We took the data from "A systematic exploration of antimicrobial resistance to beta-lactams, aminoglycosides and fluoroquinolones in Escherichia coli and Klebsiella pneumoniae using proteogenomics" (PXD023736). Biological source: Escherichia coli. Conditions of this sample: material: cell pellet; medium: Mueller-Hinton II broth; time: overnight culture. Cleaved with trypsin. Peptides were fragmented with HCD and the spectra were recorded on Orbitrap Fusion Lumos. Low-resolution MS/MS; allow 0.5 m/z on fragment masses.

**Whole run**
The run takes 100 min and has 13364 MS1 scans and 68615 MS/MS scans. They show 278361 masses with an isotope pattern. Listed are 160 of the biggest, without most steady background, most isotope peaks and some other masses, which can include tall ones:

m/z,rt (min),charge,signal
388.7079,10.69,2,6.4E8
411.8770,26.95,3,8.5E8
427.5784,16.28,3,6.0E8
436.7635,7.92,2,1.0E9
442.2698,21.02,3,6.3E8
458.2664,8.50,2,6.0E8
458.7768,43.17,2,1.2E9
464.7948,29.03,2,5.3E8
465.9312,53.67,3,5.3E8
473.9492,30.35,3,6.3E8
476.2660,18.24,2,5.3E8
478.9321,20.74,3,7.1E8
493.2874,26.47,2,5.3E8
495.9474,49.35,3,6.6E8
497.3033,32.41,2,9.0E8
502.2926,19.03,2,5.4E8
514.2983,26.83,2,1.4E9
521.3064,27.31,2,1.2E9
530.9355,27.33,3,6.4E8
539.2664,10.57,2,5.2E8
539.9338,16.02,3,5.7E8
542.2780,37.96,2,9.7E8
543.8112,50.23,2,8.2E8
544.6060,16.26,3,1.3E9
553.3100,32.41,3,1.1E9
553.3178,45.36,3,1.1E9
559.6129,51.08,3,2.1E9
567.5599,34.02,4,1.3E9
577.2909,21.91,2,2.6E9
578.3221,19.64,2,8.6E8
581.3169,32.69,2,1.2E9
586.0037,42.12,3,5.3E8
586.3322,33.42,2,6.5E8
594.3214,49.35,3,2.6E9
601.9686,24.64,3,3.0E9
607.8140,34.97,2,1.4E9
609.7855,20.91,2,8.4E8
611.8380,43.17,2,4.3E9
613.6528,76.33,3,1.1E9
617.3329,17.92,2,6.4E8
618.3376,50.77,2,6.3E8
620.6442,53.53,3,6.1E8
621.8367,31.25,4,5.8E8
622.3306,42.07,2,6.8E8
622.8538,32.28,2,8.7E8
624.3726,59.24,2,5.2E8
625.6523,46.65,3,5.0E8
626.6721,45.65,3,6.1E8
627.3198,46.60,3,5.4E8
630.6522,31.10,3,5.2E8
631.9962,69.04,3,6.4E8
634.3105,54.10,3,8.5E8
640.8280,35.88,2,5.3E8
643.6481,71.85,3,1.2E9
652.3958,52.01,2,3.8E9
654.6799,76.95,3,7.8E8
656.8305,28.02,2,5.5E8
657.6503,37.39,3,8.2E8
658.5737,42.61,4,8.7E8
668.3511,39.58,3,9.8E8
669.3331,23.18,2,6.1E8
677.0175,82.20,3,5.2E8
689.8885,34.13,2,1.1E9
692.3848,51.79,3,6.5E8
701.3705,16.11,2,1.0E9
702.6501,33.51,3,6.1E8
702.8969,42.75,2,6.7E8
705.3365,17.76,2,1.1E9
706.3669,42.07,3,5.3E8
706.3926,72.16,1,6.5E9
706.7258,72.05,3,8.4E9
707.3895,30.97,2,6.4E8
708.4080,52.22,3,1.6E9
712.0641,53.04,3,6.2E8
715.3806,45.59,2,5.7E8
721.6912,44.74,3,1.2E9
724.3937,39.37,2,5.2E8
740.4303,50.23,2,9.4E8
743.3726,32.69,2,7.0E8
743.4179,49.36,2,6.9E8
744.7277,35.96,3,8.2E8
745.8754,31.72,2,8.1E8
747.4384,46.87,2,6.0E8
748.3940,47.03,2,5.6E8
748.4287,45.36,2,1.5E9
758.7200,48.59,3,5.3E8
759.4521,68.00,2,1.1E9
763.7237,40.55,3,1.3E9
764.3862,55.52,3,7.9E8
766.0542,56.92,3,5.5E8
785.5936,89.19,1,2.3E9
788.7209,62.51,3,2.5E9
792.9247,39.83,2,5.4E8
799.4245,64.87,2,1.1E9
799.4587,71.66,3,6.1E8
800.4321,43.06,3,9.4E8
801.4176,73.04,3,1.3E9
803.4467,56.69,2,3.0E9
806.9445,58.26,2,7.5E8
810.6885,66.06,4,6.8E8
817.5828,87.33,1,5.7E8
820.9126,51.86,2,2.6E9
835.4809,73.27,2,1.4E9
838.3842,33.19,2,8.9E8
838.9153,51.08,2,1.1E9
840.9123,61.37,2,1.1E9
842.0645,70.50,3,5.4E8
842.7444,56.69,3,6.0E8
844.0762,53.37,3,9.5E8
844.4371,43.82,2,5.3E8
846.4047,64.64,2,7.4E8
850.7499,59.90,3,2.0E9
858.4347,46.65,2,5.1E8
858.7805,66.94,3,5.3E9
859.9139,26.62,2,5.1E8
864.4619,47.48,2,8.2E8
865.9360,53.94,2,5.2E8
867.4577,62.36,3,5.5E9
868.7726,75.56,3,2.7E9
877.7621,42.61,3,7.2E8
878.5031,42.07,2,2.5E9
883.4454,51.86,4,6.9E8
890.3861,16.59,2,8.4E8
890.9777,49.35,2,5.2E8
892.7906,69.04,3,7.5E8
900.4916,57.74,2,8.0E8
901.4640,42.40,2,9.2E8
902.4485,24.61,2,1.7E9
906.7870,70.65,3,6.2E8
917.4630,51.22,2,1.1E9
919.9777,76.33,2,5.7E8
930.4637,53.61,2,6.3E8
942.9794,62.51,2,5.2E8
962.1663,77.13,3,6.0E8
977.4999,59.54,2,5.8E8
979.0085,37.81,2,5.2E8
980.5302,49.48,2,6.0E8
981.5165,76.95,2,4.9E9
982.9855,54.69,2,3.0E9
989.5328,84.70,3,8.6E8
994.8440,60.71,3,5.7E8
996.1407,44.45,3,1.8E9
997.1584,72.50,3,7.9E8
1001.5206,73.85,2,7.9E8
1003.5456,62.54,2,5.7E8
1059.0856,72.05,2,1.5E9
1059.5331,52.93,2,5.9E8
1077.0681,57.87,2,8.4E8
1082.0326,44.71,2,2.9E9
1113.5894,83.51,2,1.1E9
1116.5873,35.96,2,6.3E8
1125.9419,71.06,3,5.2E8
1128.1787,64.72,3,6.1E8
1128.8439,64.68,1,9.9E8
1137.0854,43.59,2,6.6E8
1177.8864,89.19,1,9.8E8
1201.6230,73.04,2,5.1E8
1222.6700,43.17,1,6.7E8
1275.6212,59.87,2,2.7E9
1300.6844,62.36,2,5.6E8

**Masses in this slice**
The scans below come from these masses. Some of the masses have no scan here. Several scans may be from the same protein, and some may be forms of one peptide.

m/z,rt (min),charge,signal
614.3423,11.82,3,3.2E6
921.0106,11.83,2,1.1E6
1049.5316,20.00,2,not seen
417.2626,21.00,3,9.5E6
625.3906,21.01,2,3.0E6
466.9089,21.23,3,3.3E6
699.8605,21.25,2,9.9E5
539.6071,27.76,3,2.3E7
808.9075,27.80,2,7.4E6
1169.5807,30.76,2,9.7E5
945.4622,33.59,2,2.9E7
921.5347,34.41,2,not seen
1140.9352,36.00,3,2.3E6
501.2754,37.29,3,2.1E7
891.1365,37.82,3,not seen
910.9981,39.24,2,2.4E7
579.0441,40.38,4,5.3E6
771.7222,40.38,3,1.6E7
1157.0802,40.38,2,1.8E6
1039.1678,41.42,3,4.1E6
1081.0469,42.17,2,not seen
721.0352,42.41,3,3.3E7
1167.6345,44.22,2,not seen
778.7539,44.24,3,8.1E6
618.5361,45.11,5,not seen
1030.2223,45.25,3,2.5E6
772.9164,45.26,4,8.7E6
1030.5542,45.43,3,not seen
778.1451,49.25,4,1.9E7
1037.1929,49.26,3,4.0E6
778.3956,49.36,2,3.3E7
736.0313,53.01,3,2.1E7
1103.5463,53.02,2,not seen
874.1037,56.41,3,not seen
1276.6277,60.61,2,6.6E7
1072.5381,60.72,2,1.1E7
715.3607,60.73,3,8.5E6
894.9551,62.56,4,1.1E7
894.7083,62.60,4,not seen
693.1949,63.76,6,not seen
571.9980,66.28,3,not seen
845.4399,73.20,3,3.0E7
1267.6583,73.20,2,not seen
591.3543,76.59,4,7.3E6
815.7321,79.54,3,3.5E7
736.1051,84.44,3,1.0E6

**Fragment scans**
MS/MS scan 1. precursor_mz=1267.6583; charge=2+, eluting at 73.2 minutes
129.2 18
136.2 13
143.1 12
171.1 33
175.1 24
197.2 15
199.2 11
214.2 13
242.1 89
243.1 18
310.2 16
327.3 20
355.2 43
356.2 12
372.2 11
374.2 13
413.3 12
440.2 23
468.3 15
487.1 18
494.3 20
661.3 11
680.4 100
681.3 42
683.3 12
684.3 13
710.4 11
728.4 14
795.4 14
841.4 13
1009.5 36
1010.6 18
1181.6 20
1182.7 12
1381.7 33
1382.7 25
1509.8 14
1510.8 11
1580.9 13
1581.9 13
Suggested sequence: GLALLDEELAKLSGDTLDGETAFR (high)
Annotated peaks: 143.1 (a2+); 171.1 (b2+); 175.1 (y1+); 214.2 (a3+); 242.1 (b3+); 327.3 (a4+); 355.2 (b4+); 356.2 (b4+ M+1); 440.2 (a5+); 468.3 (b5+); 494.3 (y4+); 680.4 (y6+); 681.3 (y6+ M+1); 684.3 (a7+); 795.4 (y7+); 841.4 (b8+); 1009.5 (y9+); 1010.6 (y9+ M+1); 1181.6 (y11+); 1182.7 (y11+ M+1); 1381.7 (y13+); 1382.7 (y13+ M+1); 1509.8 (y14+); 1510.8 (y14+ M+1); 1580.9 (y15+); 1581.9 (y15+ M+1)

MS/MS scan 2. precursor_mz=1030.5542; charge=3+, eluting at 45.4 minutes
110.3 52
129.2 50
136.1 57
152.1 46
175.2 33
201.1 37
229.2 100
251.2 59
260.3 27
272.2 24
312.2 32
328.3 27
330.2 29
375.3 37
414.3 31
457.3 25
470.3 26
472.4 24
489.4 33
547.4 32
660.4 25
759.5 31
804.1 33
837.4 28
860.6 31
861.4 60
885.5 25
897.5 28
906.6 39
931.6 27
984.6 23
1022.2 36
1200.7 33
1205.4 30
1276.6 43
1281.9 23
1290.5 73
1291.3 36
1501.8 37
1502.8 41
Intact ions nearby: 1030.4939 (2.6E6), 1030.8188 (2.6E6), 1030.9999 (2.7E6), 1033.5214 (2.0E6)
Suggested sequence: RIEAVTGEGAITTVHADSDRLSEVAHLLK as its M+1 isotope (medium)
Annotated peaks: 110.3 (imm H); 129.2 (a1+ or y1-H2O+); 260.3 (y2+); 457.3 (b9++); 470.3 (b4+); 759.5 (b15-H2O++); 804.1 (b16++); 860.6 (b25+++); 861.4 (b17++); 885.5 (a9+); 897.5 (y26+++); 984.6 (b10+); 1205.4 (b23++); 1290.5 (b25++)

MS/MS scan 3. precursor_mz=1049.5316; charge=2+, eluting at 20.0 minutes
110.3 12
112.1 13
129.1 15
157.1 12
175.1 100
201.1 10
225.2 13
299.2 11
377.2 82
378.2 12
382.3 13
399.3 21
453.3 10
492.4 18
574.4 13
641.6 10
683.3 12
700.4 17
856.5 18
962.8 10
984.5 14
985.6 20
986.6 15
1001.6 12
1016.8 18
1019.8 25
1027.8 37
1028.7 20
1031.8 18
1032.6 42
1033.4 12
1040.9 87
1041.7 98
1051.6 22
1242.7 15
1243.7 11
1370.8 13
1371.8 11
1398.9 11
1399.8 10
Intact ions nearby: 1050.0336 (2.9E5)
Suggested sequence: RIEAVTGEGAITTVHADSDR (fairly high)
Annotated peaks: 110.3 (imm H); 129.1 (a1+); 157.1 (y1-H2O+); 175.1 (y1+); 377.2 (y3+); 378.2 (y3+ M+1); 382.3 (b3-NH3+); 399.3 (b3+); 453.3 (b4-NH3+); 683.3 (y6-NH3+); 700.4 (y6+); 856.5 (b8+); 962.8 (b19++ or y19-H2O++); 984.5 (b10+); 1001.6 (y9+); 1040.9 (parent-H2O++); 1242.7 (y12+); 1243.7 (y12+ M+1); 1370.8 (a14+); 1398.9 (b14+); 1399.8 (b14+ M+1)

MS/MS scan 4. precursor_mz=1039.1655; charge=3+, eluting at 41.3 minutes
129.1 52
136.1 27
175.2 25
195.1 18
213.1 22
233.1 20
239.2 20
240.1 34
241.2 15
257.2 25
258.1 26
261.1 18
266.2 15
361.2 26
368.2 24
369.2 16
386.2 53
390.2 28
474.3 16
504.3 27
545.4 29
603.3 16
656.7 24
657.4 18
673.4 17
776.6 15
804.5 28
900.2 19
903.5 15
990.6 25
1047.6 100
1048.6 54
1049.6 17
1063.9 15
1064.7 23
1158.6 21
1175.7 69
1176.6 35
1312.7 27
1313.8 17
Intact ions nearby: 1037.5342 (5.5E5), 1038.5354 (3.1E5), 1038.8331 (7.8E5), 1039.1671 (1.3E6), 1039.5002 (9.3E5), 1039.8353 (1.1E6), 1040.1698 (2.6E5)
Suggested sequence: KQEPYENVTLDVEEQHQGSVMQALGER as its M+1 isotope (fairly high)
Annotated peaks: 129.1 (b2++); 136.1 (imm Y); 175.2 (y1+); 239.2 (b2-H2O+); 240.1 (b2-NH3+); 257.2 (b2+); 361.2 (y3+); 368.2 (b3-H2O+); 386.2 (b3+); 474.3 (y4+); 545.4 (y5+); 673.4 (y6+); 776.6 (y14-H2O++); 804.5 (y7+); 903.5 (y8+); 990.6 (y9+); 1047.6 (y10+); 1048.6 (y10+ M+1); 1063.9 (y19++); 1158.6 (y11-NH3+); 1175.7 (y11+); 1176.6 (y11+ M+1); 1312.7 (y12+); 1313.8 (y12+ M+1)

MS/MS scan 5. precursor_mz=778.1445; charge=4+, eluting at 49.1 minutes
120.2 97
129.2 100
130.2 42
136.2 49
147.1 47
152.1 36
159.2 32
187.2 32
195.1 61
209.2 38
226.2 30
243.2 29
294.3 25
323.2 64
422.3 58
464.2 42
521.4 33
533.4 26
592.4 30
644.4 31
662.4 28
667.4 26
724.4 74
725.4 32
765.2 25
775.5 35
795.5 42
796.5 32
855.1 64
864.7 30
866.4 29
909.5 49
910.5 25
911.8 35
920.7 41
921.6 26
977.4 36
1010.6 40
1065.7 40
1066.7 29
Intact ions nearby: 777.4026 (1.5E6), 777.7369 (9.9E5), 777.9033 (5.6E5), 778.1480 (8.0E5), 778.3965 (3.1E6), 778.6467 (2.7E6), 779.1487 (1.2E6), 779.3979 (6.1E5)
Suggested sequence: GHQVVASSSLVPHNDPTLLFTNAGMNQFK (high)
Annotated peaks: 120.2 (imm F); 129.2 (y1-H2O+); 147.1 (y1+); 195.1 (b2+); 294.3 (y2+); 323.2 (b3+); 422.3 (y3+ or b4+); 521.4 (b5+); 533.4 (b11++); 592.4 (b6+); 662.4 (b7-NH3+); 667.4 (y5+); 724.4 (y6+); 725.4 (y6+ M+1); 765.2 (b15++); 795.5 (y7+); 909.5 (y8+); 910.5 (y8+ M+1); 920.7 (b18++); 977.4 (b19++); 1010.6 (y9+); 1065.7 (b11+); 1066.7 (b11+ M+1)

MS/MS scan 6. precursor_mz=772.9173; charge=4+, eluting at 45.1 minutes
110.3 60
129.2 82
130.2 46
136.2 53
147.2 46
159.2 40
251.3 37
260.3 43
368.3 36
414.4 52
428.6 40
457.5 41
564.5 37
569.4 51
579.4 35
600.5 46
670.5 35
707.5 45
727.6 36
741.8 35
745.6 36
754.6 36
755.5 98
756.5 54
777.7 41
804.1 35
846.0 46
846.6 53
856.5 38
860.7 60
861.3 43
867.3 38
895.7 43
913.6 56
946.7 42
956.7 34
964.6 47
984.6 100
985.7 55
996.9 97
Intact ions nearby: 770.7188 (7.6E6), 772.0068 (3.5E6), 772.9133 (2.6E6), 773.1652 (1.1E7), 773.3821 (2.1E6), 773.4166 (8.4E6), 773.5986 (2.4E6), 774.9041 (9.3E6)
Suggested sequence: RIEAVTGEGAITTVHADSDRLSEVAHLLK (high)
Annotated peaks: 110.3 (imm H); 129.2 (a1+ or y1-H2O+); 147.2 (y1+); 260.3 (y2+); 457.5 (b9++); 564.5 (y15+++ or y5-NH3+); 569.4 (b5+); 670.5 (b6+); 727.6 (b7+); 777.7 (y14++); 804.1 (b16++); 846.0 (y15++); 856.5 (b8+); 895.7 (y16++); 913.6 (b9+); 984.6 (b10+); 985.7 (b10+ M+1); 996.9 (y18++)

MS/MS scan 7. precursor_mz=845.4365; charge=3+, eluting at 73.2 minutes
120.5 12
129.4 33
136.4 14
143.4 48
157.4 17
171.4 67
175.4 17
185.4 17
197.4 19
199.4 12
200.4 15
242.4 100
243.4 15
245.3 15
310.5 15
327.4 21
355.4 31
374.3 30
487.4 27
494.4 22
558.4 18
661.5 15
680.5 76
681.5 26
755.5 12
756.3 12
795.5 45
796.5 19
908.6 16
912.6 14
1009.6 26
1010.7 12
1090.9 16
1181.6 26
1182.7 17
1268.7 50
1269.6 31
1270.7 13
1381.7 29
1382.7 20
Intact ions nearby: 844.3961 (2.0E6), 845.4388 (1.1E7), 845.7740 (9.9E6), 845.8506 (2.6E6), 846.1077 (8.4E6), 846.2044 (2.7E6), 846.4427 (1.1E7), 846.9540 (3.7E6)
Same neutral mass as scan 1, in a different charge state and at about the same time. Shared peaks include that scan's b4+, y1+, y4+, y6+, y7+, y9+, y11+ and y13+.
Suggested sequence: GLALLDEELAKLSGDTLDGETAFR (high)
Annotated peaks: 143.4 (a2+); 171.4 (b2+); 175.4 (y1+); 197.4 (y3++); 242.4 (b3+); 327.4 (a4+); 355.4 (b4+); 494.4 (y4+); 680.5 (y6+); 681.5 (y6+ M+1); 755.5 (y14++); 795.5 (y7+); 796.5 (y7+ M+1); 908.6 (y8+); 1009.6 (y9+); 1010.7 (y9+ M+1); 1090.9 (y20++); 1181.6 (y11+); 1268.7 (y12+); 1269.6 (y12+ M+1); 1381.7 (y13+); 1382.7 (y13+ M+1)

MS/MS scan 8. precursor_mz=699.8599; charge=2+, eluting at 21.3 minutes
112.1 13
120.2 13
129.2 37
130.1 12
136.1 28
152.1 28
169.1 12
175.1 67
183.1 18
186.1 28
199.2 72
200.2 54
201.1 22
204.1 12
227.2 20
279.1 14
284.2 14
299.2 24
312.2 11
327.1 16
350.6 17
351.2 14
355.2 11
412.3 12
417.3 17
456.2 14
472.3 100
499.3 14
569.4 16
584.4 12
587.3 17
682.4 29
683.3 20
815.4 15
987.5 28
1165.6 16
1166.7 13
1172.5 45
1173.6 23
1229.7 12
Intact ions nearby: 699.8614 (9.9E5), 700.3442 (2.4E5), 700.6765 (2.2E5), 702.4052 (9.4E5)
Suggested sequence: LIGQGDDPWGGKR (high)
Annotated peaks: 175.1 (y1+); 199.2 (a2+); 227.2 (b2+); 284.2 (b3+); 412.3 (b4+); 417.3 (y4+); 584.4 (b6+); 587.3 (y11++); 682.4 (b7-NH3+); 815.4 (y7+); 987.5 (y9+); 1172.5 (y11+); 1173.6 (y11+ M+1)

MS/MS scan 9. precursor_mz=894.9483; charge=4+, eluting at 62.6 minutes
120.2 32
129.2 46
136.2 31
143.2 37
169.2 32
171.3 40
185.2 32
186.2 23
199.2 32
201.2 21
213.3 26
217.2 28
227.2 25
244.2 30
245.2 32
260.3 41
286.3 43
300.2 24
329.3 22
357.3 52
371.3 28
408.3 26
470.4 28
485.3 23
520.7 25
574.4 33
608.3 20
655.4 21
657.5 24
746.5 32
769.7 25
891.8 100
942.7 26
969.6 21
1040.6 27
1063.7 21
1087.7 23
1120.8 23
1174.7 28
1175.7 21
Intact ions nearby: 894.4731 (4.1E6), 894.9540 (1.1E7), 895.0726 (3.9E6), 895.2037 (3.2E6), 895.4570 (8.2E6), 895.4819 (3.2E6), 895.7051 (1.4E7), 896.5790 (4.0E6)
Suggested sequence: AVDAINAGQEAVVVLDQTPFYAESGGQ(deam)VGDKGELK (very low); else AVDAINAGQEAVVVLDQ(deam)TPFYAESGGQVGDKGELK (very low); else AVDAINAGQEAVVVLDQTPFYAESGGQVGDKGELK as its M+1 isotope (very low)
Annotated peaks (best match): 120.2 (imm F); 129.2 (y1-H2O+); 136.2 (imm Y); 143.2 (a2+); 171.3 (b2+); 260.3 (y2+); 286.3 (b3+); 329.3 (a4+); 357.3 (b4+); 371.3 (y3-H2O+); 470.4 (b5+); 485.3 (b10++); 574.4 (y5+); 655.4 (b7+); 746.5 (y7+); 891.8 (y17++); 942.7 (y18++); 969.6 (b10+); 1040.6 (b11+); 1120.8 (y21++); 1175.7 (y12+)

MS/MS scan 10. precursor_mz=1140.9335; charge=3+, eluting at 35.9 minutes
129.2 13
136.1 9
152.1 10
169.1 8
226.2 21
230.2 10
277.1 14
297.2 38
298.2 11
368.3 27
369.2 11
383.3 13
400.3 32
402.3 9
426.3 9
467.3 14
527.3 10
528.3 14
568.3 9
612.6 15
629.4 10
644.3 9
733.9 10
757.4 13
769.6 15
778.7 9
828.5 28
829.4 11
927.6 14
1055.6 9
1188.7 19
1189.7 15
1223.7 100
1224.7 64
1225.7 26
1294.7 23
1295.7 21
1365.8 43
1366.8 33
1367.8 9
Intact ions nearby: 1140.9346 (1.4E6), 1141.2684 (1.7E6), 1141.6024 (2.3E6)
Suggested sequence: FEVGTKPVTQTPQAAVTSNVAAPAQVAQTQPQR (fairly high)
Annotated peaks: 152.1 (y2++); 277.1 (b2+); 383.3 (y3-NH3+); 400.3 (y3+); 528.3 (y4+); 612.6 (y11++); 629.4 (y5+); 644.3 (b6-H2O+); 757.4 (y6+); 778.7 (b15++); 828.5 (y7+); 829.4 (y7+ M+1); 927.6 (y8+); 1055.6 (y9+); 1188.7 (b11+); 1189.7 (b11+ M+1); 1223.7 (y11+); 1224.7 (y11+ M+1); 1294.7 (y12+); 1295.7 (y12+ M+1); 1365.8 (y13+); 1366.8 (y13+ M+1)

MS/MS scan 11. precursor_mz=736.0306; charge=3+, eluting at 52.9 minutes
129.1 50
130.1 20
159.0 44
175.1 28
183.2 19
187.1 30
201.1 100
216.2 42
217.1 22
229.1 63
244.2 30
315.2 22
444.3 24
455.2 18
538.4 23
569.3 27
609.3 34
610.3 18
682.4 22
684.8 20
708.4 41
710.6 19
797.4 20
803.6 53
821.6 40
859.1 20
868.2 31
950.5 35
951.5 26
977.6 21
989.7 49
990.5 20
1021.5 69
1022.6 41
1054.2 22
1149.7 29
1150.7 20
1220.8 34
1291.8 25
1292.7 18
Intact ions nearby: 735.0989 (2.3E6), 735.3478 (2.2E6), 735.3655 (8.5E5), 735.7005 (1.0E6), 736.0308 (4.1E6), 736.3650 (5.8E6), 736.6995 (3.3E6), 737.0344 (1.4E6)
Suggested sequence: VEGWENAEAAKAEIVASFER (high)
Annotated peaks: 159.0 (imm W); 175.1 (y1+); 201.1 (a2+); 229.1 (b2+); 444.3 (a4+); 455.2 (b4-NH3+); 538.4 (y4+); 609.3 (y5+); 610.3 (y5+ M+1); 684.8 (b13-NH3++ or b13-H2O++); 708.4 (y6+); 803.6 (y15++); 821.6 (y7+); 859.1 (y16-H2O++); 868.2 (y16++); 950.5 (y8+); 951.5 (y8+ M+1); 989.7 (y18++); 1021.5 (y9+); 1022.6 (y9+ M+1); 1054.2 (y19++); 1149.7 (y10+); 1150.7 (y10+ M+1); 1220.8 (y11+); 1291.8 (y12+); 1292.7 (y12+ M+1)

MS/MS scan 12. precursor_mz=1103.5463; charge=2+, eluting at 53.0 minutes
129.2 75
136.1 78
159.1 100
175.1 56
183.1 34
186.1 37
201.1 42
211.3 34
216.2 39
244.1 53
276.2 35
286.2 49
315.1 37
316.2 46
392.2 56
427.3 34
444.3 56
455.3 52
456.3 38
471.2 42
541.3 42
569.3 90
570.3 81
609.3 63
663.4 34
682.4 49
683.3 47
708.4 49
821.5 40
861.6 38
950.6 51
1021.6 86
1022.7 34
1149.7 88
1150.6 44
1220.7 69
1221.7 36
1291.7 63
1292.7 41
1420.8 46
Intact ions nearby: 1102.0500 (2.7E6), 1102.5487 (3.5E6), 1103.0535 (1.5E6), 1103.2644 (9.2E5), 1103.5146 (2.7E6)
Same neutral mass as scan 11, at another charge and at about the same time. Shared peaks include that scan's y5+, y6+, y7+, y8+, y9+, y10+, y11+ and y12+.
Suggested sequence: VEGWENAEAAKAEIVASFER (high)
Annotated peaks: 159.1 (imm W); 175.1 (y1+); 201.1 (a2+); 211.3 (b2-H2O+); 286.2 (b3+); 444.3 (a4+); 609.3 (y5+); 708.4 (y6+); 821.5 (y7+); 950.6 (y8+); 1021.6 (y9+); 1022.7 (y9+ M+1); 1149.7 (y10+); 1150.6 (y10+ M+1); 1220.7 (y11+); 1221.7 (y11+ M+1); 1291.7 (y12+); 1292.7 (y12+ M+1); 1420.8 (y13+)

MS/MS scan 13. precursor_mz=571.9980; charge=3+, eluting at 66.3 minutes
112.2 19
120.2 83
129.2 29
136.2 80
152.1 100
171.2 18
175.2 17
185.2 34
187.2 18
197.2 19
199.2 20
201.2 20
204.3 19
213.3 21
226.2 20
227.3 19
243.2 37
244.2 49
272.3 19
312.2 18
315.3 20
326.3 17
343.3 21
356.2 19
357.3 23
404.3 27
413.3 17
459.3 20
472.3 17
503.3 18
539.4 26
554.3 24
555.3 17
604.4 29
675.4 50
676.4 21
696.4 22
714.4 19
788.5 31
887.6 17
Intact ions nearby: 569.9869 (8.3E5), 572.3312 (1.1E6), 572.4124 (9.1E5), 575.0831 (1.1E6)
Suggested sequence: NQLGSTIIVLATVAEGK (high)
Annotated peaks: 129.2 (y1-H2O+); 187.2 (y2-NH3+); 204.3 (y2+); 243.2 (b2+); 356.2 (b3+); 404.3 (y4+); 413.3 (b4+); 472.3 (a5+); 503.3 (y5+); 604.4 (y6+); 675.4 (y7+); 676.4 (y7+ M+1); 696.4 (b7-H2O+); 714.4 (b7+); 788.5 (y8+); 887.6 (y9+)

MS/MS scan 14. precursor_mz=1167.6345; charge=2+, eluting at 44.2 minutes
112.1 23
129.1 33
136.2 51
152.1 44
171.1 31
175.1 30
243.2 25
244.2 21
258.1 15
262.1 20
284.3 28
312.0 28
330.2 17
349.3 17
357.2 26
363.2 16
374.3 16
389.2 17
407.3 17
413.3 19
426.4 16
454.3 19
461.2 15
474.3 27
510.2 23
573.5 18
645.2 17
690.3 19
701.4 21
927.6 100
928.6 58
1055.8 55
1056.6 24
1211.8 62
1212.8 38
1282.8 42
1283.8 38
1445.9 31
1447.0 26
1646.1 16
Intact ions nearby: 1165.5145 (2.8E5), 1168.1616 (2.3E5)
Suggested sequence: AVIENYAQYAGVKPEQVLVSR (fairly high)
Annotated peaks: 136.2 (imm Y); 171.1 (b2+); 175.1 (y1+); 262.1 (y2+); 284.3 (b3+); 413.3 (b4+); 474.3 (y4+); 510.2 (b5-NH3+); 573.5 (y5+); 690.3 (b6+); 701.4 (y6+); 927.6 (y8+); 928.6 (y8+ M+1); 1055.8 (y9+); 1056.6 (y9+ M+1); 1211.8 (y11+); 1212.8 (y11+ M+1); 1282.8 (y12+); 1283.8 (y12+ M+1); 1445.9 (y13+); 1447.0 (y13+ M+1)

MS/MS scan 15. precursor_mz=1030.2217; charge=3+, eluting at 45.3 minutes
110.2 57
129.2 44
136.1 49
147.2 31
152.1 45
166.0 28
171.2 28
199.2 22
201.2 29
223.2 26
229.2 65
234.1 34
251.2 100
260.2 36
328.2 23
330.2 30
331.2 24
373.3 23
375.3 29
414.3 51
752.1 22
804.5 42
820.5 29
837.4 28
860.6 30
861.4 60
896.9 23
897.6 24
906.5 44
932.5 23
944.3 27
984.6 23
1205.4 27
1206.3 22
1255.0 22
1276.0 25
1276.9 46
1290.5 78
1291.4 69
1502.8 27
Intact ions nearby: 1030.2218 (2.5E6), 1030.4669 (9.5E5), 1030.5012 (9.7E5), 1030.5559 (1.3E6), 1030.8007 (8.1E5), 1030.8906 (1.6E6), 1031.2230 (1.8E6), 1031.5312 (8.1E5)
The same neutral mass as scan 6, in a different charge state and at about the same time. Shared peaks include scan 6's b10+, y1+ and y2+.
Suggested sequence: RIEAVTGEGAITTVHADSDRLSEVAHLLK (fairly high)
Annotated peaks: 110.2 (imm H); 129.2 (a1+ or y1-H2O+); 147.2 (y1+); 260.2 (y2+); 373.3 (y3+); 860.6 (b25+++); 861.4 (b17++); 897.6 (y26+++); 906.5 (b26+++); 984.6 (b10+); 1205.4 (b23++); 1255.0 (b24++); 1290.5 (b25++)

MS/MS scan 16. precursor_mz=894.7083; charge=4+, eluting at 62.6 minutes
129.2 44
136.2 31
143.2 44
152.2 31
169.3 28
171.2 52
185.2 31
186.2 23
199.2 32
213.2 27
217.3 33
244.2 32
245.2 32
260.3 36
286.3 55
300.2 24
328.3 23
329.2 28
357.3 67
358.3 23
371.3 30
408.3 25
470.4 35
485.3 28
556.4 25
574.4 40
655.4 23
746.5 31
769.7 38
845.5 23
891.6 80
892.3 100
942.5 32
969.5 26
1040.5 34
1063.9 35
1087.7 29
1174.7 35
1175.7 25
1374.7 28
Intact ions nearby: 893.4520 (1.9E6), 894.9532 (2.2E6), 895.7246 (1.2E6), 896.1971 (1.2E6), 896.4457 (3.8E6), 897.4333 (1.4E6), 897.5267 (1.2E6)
Suggested sequence: AVDAINAGQEAVVVLDQTPFYAESGGQVGDKGELK (fairly high)
Annotated peaks: 129.2 (y1-H2O+); 136.2 (imm Y); 143.2 (a2+); 171.2 (b2+); 260.3 (y2+); 286.3 (b3+); 328.3 (b7++); 329.2 (a4+); 357.3 (b4+); 358.3 (b4+ M+1); 371.3 (y3-H2O+); 470.4 (b5+); 485.3 (b10++); 556.4 (y5-H2O+ or a6+); 574.4 (y5+); 655.4 (b7+); 746.5 (y7+); 769.7 (y15++); 845.5 (y8+); 891.6 (y17++); 969.5 (b10+); 1040.5 (b11+); 1063.9 (y20++); 1087.7 (y11+); 1174.7 (y12+); 1175.7 (y12+ M+1); 1374.7 (y14+)

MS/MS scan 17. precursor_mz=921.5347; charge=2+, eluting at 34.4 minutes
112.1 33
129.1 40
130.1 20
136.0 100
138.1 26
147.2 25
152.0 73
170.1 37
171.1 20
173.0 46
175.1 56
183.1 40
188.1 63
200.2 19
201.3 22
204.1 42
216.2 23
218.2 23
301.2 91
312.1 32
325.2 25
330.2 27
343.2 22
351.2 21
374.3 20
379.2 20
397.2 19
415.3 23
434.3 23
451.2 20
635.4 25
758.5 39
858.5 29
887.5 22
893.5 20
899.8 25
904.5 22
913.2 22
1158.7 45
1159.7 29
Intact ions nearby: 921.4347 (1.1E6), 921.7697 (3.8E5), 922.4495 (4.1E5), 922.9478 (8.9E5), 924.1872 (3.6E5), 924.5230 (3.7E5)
Suggested sequence: VTLTLRPAPANTGVIYR (fairly high)
Annotated peaks: 136.0 (imm Y); 173.0 (a2+); 175.1 (y1+); 183.1 (b2-H2O+); 201.3 (b2+); 397.2 (b4-H2O+); 415.3 (b4+); 434.3 (y3-NH3+); 451.2 (y3+); 893.5 (y8+); 1158.7 (y11+); 1159.7 (y11+ M+1)

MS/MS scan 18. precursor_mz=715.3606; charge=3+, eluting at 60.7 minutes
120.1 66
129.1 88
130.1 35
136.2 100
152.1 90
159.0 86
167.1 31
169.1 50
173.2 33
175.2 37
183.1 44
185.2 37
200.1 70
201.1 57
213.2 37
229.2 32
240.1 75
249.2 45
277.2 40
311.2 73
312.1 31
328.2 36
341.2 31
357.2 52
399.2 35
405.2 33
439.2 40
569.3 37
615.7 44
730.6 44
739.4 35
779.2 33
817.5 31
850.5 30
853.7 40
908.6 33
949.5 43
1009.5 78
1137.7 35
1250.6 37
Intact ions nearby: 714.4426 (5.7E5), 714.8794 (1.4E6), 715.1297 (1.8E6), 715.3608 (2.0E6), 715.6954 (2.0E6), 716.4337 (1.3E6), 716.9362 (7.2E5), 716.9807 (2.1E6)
Suggested sequence: (pyro)-QQAQVEQVLKTEEEQFAR (high)
Annotated peaks: 120.1 (imm F); 175.2 (y1+); 240.1 (b2+); 311.2 (b3+); 439.2 (b4+); 569.3 (y9++); 739.4 (y12++); 853.7 (y14++); 908.6 (y7+); 1009.5 (y8+); 1250.6 (y10+)

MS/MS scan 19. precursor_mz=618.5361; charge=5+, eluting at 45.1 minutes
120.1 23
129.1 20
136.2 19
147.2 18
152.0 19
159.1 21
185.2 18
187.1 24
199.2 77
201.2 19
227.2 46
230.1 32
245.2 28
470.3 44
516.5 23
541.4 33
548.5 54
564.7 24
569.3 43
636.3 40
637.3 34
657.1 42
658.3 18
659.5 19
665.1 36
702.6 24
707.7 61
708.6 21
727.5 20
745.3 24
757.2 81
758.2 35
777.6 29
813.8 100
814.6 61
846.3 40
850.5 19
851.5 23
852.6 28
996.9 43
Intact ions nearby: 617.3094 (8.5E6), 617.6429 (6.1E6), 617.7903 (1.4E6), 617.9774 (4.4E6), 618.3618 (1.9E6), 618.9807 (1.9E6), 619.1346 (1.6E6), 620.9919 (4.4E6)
The same neutral mass as scan 6, in a different charge state and at about the same time. Recurring here: scan 6's b5+, b7+, y1+, y14++, y15++ and y18++.
Suggested sequence: RIEAVTGEGAITTVHADSDRLSEVAHLLK (fairly high)
Annotated peaks: 129.1 (a1+ or y1-H2O+); 147.2 (y1+); 187.1 (y3++); 470.3 (b4+); 564.7 (y15+++); 569.3 (b5+); 665.1 (y18+++); 702.6 (y19+++); 727.5 (b7+); 745.3 (y21+++); 777.6 (y14++); 846.3 (y15++); 852.6 (b17-H2O++); 996.9 (y18++)

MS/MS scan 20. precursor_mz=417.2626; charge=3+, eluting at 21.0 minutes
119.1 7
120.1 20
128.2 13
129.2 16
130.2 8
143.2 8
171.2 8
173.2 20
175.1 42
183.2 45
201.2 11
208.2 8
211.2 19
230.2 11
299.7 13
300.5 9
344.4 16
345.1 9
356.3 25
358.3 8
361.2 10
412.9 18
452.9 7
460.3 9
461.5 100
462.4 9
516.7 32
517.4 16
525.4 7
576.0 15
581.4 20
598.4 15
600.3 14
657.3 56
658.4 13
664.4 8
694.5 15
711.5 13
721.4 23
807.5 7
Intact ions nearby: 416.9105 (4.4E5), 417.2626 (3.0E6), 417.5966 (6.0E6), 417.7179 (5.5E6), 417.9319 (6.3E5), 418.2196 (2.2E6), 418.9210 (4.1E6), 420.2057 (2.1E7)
Suggested sequence: VTQPIIGPLRR (high)
Annotated peaks: 173.2 (a2+); 175.1 (y1+); 183.2 (b2-H2O+); 201.2 (b2+); 299.7 (y5++); 356.3 (y6++); 412.9 (y7++); 460.3 (b9++); 461.5 (y8++); 525.4 (y9++); 576.0 (y10++); 598.4 (y5+); 711.5 (y6+); 807.5 (y7-NH3+)

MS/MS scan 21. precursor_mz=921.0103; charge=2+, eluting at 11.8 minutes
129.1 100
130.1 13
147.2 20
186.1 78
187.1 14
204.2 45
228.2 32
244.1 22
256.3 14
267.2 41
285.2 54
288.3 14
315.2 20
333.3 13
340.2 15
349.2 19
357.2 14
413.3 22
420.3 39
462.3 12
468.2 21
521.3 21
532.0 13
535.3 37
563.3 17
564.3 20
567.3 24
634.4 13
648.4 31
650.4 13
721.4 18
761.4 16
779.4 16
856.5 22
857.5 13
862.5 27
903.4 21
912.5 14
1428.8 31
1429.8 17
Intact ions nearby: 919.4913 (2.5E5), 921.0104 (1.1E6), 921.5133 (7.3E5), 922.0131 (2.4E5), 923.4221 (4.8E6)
Suggested sequence: GKVKPNQQVTIIDSEGK (high)
Annotated peaks: 129.1 (y1-H2O+); 147.2 (y1+); 186.1 (b2+); 204.2 (y2+); 267.2 (b3-H2O+); 285.2 (b3+); 315.2 (y3-H2O+); 333.3 (y3+); 413.3 (b4+); 420.3 (y4+); 535.3 (y5+); 648.4 (y6+); 761.4 (y7+); 862.5 (y8+); 1428.8 (y13+); 1429.8 (y13+ M+1)

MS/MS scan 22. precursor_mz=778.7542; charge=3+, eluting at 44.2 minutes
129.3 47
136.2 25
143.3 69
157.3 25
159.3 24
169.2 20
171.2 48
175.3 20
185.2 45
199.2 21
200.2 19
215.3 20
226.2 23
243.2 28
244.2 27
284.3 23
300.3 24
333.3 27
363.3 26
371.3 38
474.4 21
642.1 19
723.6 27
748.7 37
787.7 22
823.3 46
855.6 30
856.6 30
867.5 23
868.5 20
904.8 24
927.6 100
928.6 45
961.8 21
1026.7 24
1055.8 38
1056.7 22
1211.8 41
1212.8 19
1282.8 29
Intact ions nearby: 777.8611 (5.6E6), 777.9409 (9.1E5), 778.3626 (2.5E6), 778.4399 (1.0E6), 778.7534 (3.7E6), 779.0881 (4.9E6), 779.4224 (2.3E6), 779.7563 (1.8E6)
Same neutral mass as scan 14, at another charge and at about the same time. Recurring here: scan 14's b2+, b3+, y1+, y4+, y8+, y9+, y11+ and y12+.
Suggested sequence: AVIENYAQYAGVKPEQVLVSR (high)
Annotated peaks: 136.2 (imm Y); 143.3 (a2+); 157.3 (y1-H2O+); 171.2 (b2+); 175.3 (y1+); 284.3 (b3+); 474.4 (y4+); 642.1 (y12++); 723.6 (y13++); 787.7 (y14++); 823.3 (y15++); 904.8 (y16++); 927.6 (y8+); 928.6 (y8+ M+1); 961.8 (y17++); 1055.8 (y9+); 1056.7 (y9+ M+1); 1211.8 (y11+); 1212.8 (y11+ M+1); 1282.8 (y12+)

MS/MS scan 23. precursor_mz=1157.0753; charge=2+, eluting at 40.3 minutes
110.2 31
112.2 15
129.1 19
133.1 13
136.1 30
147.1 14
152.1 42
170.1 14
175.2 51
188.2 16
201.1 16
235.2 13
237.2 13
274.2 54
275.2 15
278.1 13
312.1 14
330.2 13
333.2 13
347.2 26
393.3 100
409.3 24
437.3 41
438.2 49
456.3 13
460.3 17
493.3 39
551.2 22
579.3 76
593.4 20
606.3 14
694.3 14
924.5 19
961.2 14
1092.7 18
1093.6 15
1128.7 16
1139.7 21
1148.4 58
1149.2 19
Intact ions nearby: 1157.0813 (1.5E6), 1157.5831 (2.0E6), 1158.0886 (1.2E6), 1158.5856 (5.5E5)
Suggested sequence: ELVHNVALRVEETEDADAFR (fairly high)
Annotated peaks: 110.2 (imm H); 175.2 (y1+); 393.3 (y3+); 579.3 (y5+); 593.4 (b5+); 694.3 (y6+); 924.5 (y8+); 961.2 (b17++); 1092.7 (y19++); 1148.4 (parent-H2O++)

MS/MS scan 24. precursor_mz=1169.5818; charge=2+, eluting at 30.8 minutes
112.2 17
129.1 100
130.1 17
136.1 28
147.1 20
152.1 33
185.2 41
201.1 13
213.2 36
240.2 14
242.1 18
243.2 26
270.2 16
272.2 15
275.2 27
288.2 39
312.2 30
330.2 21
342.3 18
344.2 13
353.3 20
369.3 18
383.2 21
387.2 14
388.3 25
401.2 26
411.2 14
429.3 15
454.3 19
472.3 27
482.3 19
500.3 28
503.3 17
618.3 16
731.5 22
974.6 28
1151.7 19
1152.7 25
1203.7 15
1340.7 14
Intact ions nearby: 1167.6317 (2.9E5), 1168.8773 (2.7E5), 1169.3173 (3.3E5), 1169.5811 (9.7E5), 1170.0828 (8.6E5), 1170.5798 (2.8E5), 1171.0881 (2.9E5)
Suggested sequence: none found

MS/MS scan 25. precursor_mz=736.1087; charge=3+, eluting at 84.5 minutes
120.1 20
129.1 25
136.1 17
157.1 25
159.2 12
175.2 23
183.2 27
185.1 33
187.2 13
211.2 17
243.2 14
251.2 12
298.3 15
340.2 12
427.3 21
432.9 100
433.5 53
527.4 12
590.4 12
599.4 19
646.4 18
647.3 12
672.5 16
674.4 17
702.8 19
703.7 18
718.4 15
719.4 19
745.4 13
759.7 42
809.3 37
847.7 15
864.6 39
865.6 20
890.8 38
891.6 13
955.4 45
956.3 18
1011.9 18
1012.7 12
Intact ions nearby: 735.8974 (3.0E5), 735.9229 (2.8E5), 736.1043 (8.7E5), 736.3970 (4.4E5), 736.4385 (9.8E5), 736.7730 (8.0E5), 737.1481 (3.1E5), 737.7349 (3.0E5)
Suggested sequence: SPIEYVLIQLADPLLRPIR (fairly high)
Annotated peaks: 136.1 (imm Y); 157.1 (a2+ or y1-H2O+); 175.2 (y1+); 185.1 (b2+); 298.3 (b3+); 427.3 (b4+); 432.9 (y7++); 590.4 (b5+); 646.4 (y11++); 702.8 (y12++); 759.7 (y13++); 809.3 (y14++); 847.7 (y7-NH3+); 864.6 (y7+); 865.6 (y7+ M+1); 890.8 (y15++); 955.4 (y16++); 1011.9 (y17++)

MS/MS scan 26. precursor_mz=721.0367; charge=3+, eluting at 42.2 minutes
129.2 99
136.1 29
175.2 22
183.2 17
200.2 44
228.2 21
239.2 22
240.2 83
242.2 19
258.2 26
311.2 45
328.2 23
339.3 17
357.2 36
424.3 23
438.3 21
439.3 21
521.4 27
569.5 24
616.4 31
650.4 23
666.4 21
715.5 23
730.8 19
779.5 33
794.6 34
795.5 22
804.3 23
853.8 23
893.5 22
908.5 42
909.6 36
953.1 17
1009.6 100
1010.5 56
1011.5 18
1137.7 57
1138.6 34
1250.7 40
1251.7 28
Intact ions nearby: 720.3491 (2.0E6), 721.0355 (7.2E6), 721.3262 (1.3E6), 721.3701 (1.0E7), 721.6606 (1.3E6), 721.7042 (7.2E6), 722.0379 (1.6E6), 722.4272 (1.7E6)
Relative to scan 18, the neutral mass is about 17.03 Da heavier. The peaks in common include scan 18's y1+, y7+, y8+, y9++, y10+ and y14++. Moved by the same mass: that scan's b3+ to 328.2.
Suggested sequence: QQAQVEQVLKTEEEQFAR (high)
Annotated peaks: 129.2 (b2++); 175.2 (y1+); 228.2 (y2-H2O+); 239.2 (b2-H2O+); 240.2 (b2-NH3+); 311.2 (b3-NH3+); 328.2 (b3+); 438.3 (b4-H2O+); 439.3 (b4-NH3+); 521.4 (y4+); 569.5 (y9++); 650.4 (y5+); 666.4 (b6-H2O+ or y11-H2O++); 715.5 (parent-H2O+++); 779.5 (y6+); 794.6 (b7-H2O+); 804.3 (y13++); 853.8 (y14++); 893.5 (b8-H2O+); 908.5 (y7+); 953.1 (y16++); 1009.6 (y8+); 1010.5 (y8+ M+1); 1137.7 (y9+); 1138.6 (y9+ M+1); 1250.7 (y10+); 1251.7 (y10+ M+1)

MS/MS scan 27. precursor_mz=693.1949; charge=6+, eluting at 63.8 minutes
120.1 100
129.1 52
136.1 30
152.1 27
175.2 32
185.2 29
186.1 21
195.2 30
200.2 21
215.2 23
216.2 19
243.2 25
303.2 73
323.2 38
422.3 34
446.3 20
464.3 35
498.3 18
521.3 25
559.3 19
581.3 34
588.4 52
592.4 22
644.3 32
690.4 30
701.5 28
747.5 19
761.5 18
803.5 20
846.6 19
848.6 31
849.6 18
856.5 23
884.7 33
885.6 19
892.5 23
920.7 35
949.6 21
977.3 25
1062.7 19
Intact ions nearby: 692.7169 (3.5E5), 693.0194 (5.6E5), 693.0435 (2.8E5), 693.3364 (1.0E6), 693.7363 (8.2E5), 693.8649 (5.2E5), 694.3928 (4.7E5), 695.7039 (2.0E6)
Suggested sequence: GHQVVASSSLVPHNDPTLLFTNAGMNQFKDVFLGLDKR as its M+1 isotope (low); else GHQVVASSSLVPHNDPTLLFTNAGMN(deam)QFKDVFLGLDKR (very low); else GHQVVASSSLVPHN(deam)DPTLLFTNAGMNQFKDVFLGLDKR (very low); else GHQVVASSSLVPHNDPTLLFTN(deam)AGMNQFKDVFLGLDKR (very low)
The extra dalton could be deamidation or an isotope peak.
Annotated peaks (best match): 120.1 (imm F); 152.1 (y2++); 175.2 (y1+); 195.2 (b2+); 303.2 (y2+); 323.2 (b3+); 422.3 (b4+); 521.3 (b5+); 588.4 (y5+); 592.4 (b6+); 690.4 (parent-H2O^6); 701.5 (y6+); 848.6 (y7+); 849.6 (y7+ M+1); 884.7 (y15++); 920.7 (b18++); 949.6 (b10-NH3+); 977.3 (b19++ or y17++); 1062.7 (y9+)

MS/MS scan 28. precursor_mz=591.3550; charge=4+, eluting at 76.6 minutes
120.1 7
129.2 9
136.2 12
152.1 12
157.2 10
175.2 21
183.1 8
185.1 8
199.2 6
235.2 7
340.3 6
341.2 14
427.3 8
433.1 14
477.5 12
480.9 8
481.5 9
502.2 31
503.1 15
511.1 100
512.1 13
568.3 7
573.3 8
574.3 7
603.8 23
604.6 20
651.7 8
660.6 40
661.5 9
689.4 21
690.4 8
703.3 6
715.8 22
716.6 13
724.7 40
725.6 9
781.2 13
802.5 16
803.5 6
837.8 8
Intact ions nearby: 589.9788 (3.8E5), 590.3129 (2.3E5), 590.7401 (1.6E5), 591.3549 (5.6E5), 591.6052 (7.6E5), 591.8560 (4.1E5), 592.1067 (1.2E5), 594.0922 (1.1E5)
Compared with scan 25, this peptide measures about 156.09 Da heavier. Recurring here: scan 25's b2+, b4+ and y1+. Moved by the same mass, divided by the ion's charge: that scan's y7++ to 511.1 (y8++ here), y11++ to 724.7 (y12++ here), y12++ to 781.2 (y13++ here), y13++ to 837.8 (y14++ here).
Suggested sequence: SPIEYVLIQLADPLLRPIRR (high)
Annotated peaks: 136.2 (imm Y); 157.2 (a2+ or y1-H2O+); 175.2 (y1+); 185.1 (b2+); 427.3 (b4+); 511.1 (y8++); 568.3 (y9++); 603.8 (y10++); 660.6 (y11++); 689.4 (b6+); 690.4 (b6+ M+1); 724.7 (y12++); 781.2 (y13++); 802.5 (b7+); 803.5 (b7+ M+1); 837.8 (y14++)

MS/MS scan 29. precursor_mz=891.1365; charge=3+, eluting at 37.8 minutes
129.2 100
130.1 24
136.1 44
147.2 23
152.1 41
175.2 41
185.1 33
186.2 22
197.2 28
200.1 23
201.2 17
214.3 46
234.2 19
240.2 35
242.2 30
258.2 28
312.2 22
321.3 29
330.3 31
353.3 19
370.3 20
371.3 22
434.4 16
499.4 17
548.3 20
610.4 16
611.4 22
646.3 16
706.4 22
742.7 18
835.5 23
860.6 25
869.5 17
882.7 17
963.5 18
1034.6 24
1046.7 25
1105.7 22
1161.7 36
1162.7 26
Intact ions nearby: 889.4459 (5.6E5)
Suggested sequence: QLEKELQQLKEQAAAQESANLSSK (high)
Annotated peaks: 129.2 (y1-H2O+); 147.2 (y1+); 214.3 (a2+); 234.2 (y2+); 242.2 (b2+); 321.3 (y3+); 353.3 (b3-H2O+); 371.3 (b3+ or b6++); 434.4 (y4+); 499.4 (b4+); 548.3 (y5+); 610.4 (b5-H2O+); 611.4 (b5-NH3+); 706.4 (y7+); 835.5 (y8+); 869.5 (b7+); 963.5 (y9+); 1034.6 (y10+); 1105.7 (y11+)

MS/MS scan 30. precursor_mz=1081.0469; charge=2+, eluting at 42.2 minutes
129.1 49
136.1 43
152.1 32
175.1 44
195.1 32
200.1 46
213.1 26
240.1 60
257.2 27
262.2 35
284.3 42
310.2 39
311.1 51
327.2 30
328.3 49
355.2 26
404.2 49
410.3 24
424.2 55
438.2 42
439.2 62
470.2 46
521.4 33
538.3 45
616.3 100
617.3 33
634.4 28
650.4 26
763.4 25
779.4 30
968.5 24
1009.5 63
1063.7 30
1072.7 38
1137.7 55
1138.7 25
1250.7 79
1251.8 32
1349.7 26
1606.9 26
The same neutral mass as scan 26, in a different charge state and at about the same time. Shared peaks include scan 26's b3+, y1+, y4+, y5+, y6+, y8+, y9+ and y10+.
Suggested sequence: QQAQVEQVLKTEEEQFAR (high)
Annotated peaks: 175.1 (y1+); 257.2 (b2+); 310.2 (b3-H2O+); 311.1 (b3-NH3+); 328.3 (b3+); 438.2 (b4-H2O+); 439.2 (b4-NH3+); 521.4 (y4+); 538.3 (b5-NH3+); 650.4 (y5+); 779.4 (y6+); 1009.5 (y8+); 1137.7 (y9+); 1138.7 (y9+ M+1); 1250.7 (y10+); 1251.8 (y10+ M+1); 1349.7 (y11+); 1606.9 (y13+)

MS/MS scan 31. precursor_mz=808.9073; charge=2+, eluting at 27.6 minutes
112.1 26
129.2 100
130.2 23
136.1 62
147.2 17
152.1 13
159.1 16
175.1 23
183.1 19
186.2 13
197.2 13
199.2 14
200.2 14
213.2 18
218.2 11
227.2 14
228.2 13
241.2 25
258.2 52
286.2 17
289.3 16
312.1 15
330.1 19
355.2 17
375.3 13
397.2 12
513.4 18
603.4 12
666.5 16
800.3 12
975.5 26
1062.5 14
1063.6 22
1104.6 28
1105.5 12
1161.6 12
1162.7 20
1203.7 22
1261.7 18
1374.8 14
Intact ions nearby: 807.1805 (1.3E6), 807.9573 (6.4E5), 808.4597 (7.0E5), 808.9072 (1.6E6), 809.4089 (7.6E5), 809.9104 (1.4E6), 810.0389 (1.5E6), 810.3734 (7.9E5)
Suggested sequence: WVKVEGWENAEAAK (high)
Annotated peaks: 129.2 (y1-H2O+); 136.1 (y3-H2O++); 147.2 (y1+); 218.2 (y2+); 258.2 (a2+); 286.2 (b2+); 289.3 (y3+); 397.2 (b3-NH3+); 513.4 (b4+); 603.4 (y6+); 666.5 (y12++); 800.3 (parent-H2O++); 975.5 (y9+); 1104.6 (y10+); 1105.5 (y10+ M+1); 1203.7 (y11+)

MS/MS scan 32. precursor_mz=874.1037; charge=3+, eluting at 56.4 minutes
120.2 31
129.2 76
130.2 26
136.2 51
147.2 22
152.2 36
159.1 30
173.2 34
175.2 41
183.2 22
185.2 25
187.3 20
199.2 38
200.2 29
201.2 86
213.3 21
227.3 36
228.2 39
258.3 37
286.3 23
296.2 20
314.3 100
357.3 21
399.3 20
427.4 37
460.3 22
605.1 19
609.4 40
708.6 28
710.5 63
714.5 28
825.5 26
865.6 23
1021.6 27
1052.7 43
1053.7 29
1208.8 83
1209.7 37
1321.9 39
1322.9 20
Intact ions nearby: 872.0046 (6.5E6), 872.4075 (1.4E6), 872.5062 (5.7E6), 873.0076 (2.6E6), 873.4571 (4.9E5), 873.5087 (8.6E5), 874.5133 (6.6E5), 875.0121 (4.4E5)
Suggested sequence: WVKVEGWEN(deam)AEAAKAEIVASFER (very low); else WVKVEGWENAEAAKAEIVASFER as its M+1 isotope (very low)
The extra dalton could be deamidation or an isotope peak.
Annotated peaks (best match): 120.2 (imm F); 159.1 (imm W); 175.2 (y1+); 258.3 (a2+); 286.3 (b2+); 609.4 (y5+); 708.6 (y6+); 1021.6 (y9+)

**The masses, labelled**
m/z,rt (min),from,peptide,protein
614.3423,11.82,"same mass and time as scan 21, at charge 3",GKVKPNQQVTIIDSEGK,bipA
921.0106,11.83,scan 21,GKVKPNQQVTIIDSEGK,bipA
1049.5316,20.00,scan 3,RIEAVTGEGAITTVHADSDR,alaS
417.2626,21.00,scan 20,VTQPIIGPLRR,yggT
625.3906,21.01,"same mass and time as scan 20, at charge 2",VTQPIIGPLRR,yggT
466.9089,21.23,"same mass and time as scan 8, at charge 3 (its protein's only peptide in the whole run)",LIGQGDDPWGGKR,yceI (rests on one peptide)
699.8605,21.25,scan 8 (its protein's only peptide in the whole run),LIGQGDDPWGGKR,yceI (rests on one peptide)
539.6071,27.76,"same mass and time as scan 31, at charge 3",WVKVEGWENAEAAK,ppa
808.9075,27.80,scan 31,WVKVEGWENAEAAK,ppa
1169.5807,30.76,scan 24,unassigned,-
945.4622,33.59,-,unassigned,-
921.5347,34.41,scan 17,VTLTLRPAPANTGVIYR,lpxC
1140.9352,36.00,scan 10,FEVGTKPVTQTPQAAVTSNVAAPAQVAQTQPQR,dnaA
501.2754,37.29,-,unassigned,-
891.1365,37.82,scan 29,QLEKELQQLKEQAAAQESANLSSK,alaS
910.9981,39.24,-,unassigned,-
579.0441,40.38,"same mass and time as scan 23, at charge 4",ELVHNVALRVEETEDADAFR,bipA
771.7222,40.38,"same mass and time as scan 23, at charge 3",ELVHNVALRVEETEDADAFR,bipA
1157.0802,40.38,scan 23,ELVHNVALRVEETEDADAFR,bipA
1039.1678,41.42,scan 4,KQEPYENVTLDVEEQHQGSVMQALGER as its M+1 isotope,bipA
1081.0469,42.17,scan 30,QQAQVEQVLKTEEEQFAR,alaS
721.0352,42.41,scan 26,QQAQVEQVLKTEEEQFAR,alaS
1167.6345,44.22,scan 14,AVIENYAQYAGVKPEQVLVSR,hisC
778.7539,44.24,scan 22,AVIENYAQYAGVKPEQVLVSR,hisC
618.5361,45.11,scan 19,RIEAVTGEGAITTVHADSDRLSEVAHLLK,alaS
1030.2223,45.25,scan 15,RIEAVTGEGAITTVHADSDRLSEVAHLLK,alaS
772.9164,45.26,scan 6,RIEAVTGEGAITTVHADSDRLSEVAHLLK,alaS
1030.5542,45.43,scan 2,RIEAVTGEGAITTVHADSDRLSEVAHLLK as its M+1 isotope (uncertain),"alaS, if the peptide is right"
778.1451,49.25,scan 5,GHQVVASSSLVPHNDPTLLFTNAGMNQFK,alaS
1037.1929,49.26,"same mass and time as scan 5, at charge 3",GHQVVASSSLVPHNDPTLLFTNAGMNQFK,alaS
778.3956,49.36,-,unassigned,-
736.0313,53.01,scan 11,VEGWENAEAAKAEIVASFER,ppa
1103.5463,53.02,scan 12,VEGWENAEAAKAEIVASFER,ppa
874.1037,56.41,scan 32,WVKVEGWEN(deam)AEAAKAEIVASFER (only a guess),"ppa, if the peptide is right"
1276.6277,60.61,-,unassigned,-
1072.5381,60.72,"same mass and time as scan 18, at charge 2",(pyro)-QQAQVEQVLKTEEEQFAR,alaS
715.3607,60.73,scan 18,(pyro)-QQAQVEQVLKTEEEQFAR,alaS
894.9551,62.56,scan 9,AVDAINAGQEAVVVLDQTPFYAESGGQ(deam)VGDKGELK (only a guess),"alaS, if the peptide is right"
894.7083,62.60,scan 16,AVDAINAGQEAVVVLDQTPFYAESGGQVGDKGELK,alaS
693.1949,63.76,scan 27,GHQVVASSSLVPHNDPTLLFTNAGMNQFKDVFLGLDKR as its M+1 isotope (uncertain),alaS
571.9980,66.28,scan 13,NQLGSTIIVLATVAEGK,alaS
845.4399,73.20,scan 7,GLALLDEELAKLSGDTLDGETAFR,alaS
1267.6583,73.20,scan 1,GLALLDEELAKLSGDTLDGETAFR,alaS
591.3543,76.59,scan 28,SPIEYVLIQLADPLLRPIRR,yggT
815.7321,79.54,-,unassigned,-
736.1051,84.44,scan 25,SPIEYVLIQLADPLLRPIR,yggT

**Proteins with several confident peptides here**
- Scans 1, 3, 5, 6, 7, 13, 15, 16, 18, 19, 26, 27, 29 and 30: 9 peptides of Alanine--tRNA ligase (alaS, Q8X3W8). These scans cover residues 20-57, 352-369, 374-397, 479-513, 694-722, 741-764 and 795-811 of its 876 residues. Scans 2 and 9 may belong here too.
- Scans 4, 21 and 23: 3 peptides of Large ribosomal subunit assembly factor BipA (bipA, P0A3B3). These scans cover residues 229-245, 338-357 and 396-422 of its 607 residues.
- Scans 11, 12 and 31: 2 peptides of Inorganic pyrophosphatase (ppa, P0A7B0). These scans cover residues 150-172 of its 176 residues. Scan 32 may belong here too.
- Scans 20, 25 and 28: 3 peptides of Uncharacterized protein YggT (yggT, P64566). These scans cover residues 43-53 and 124-143 of its 188 residues.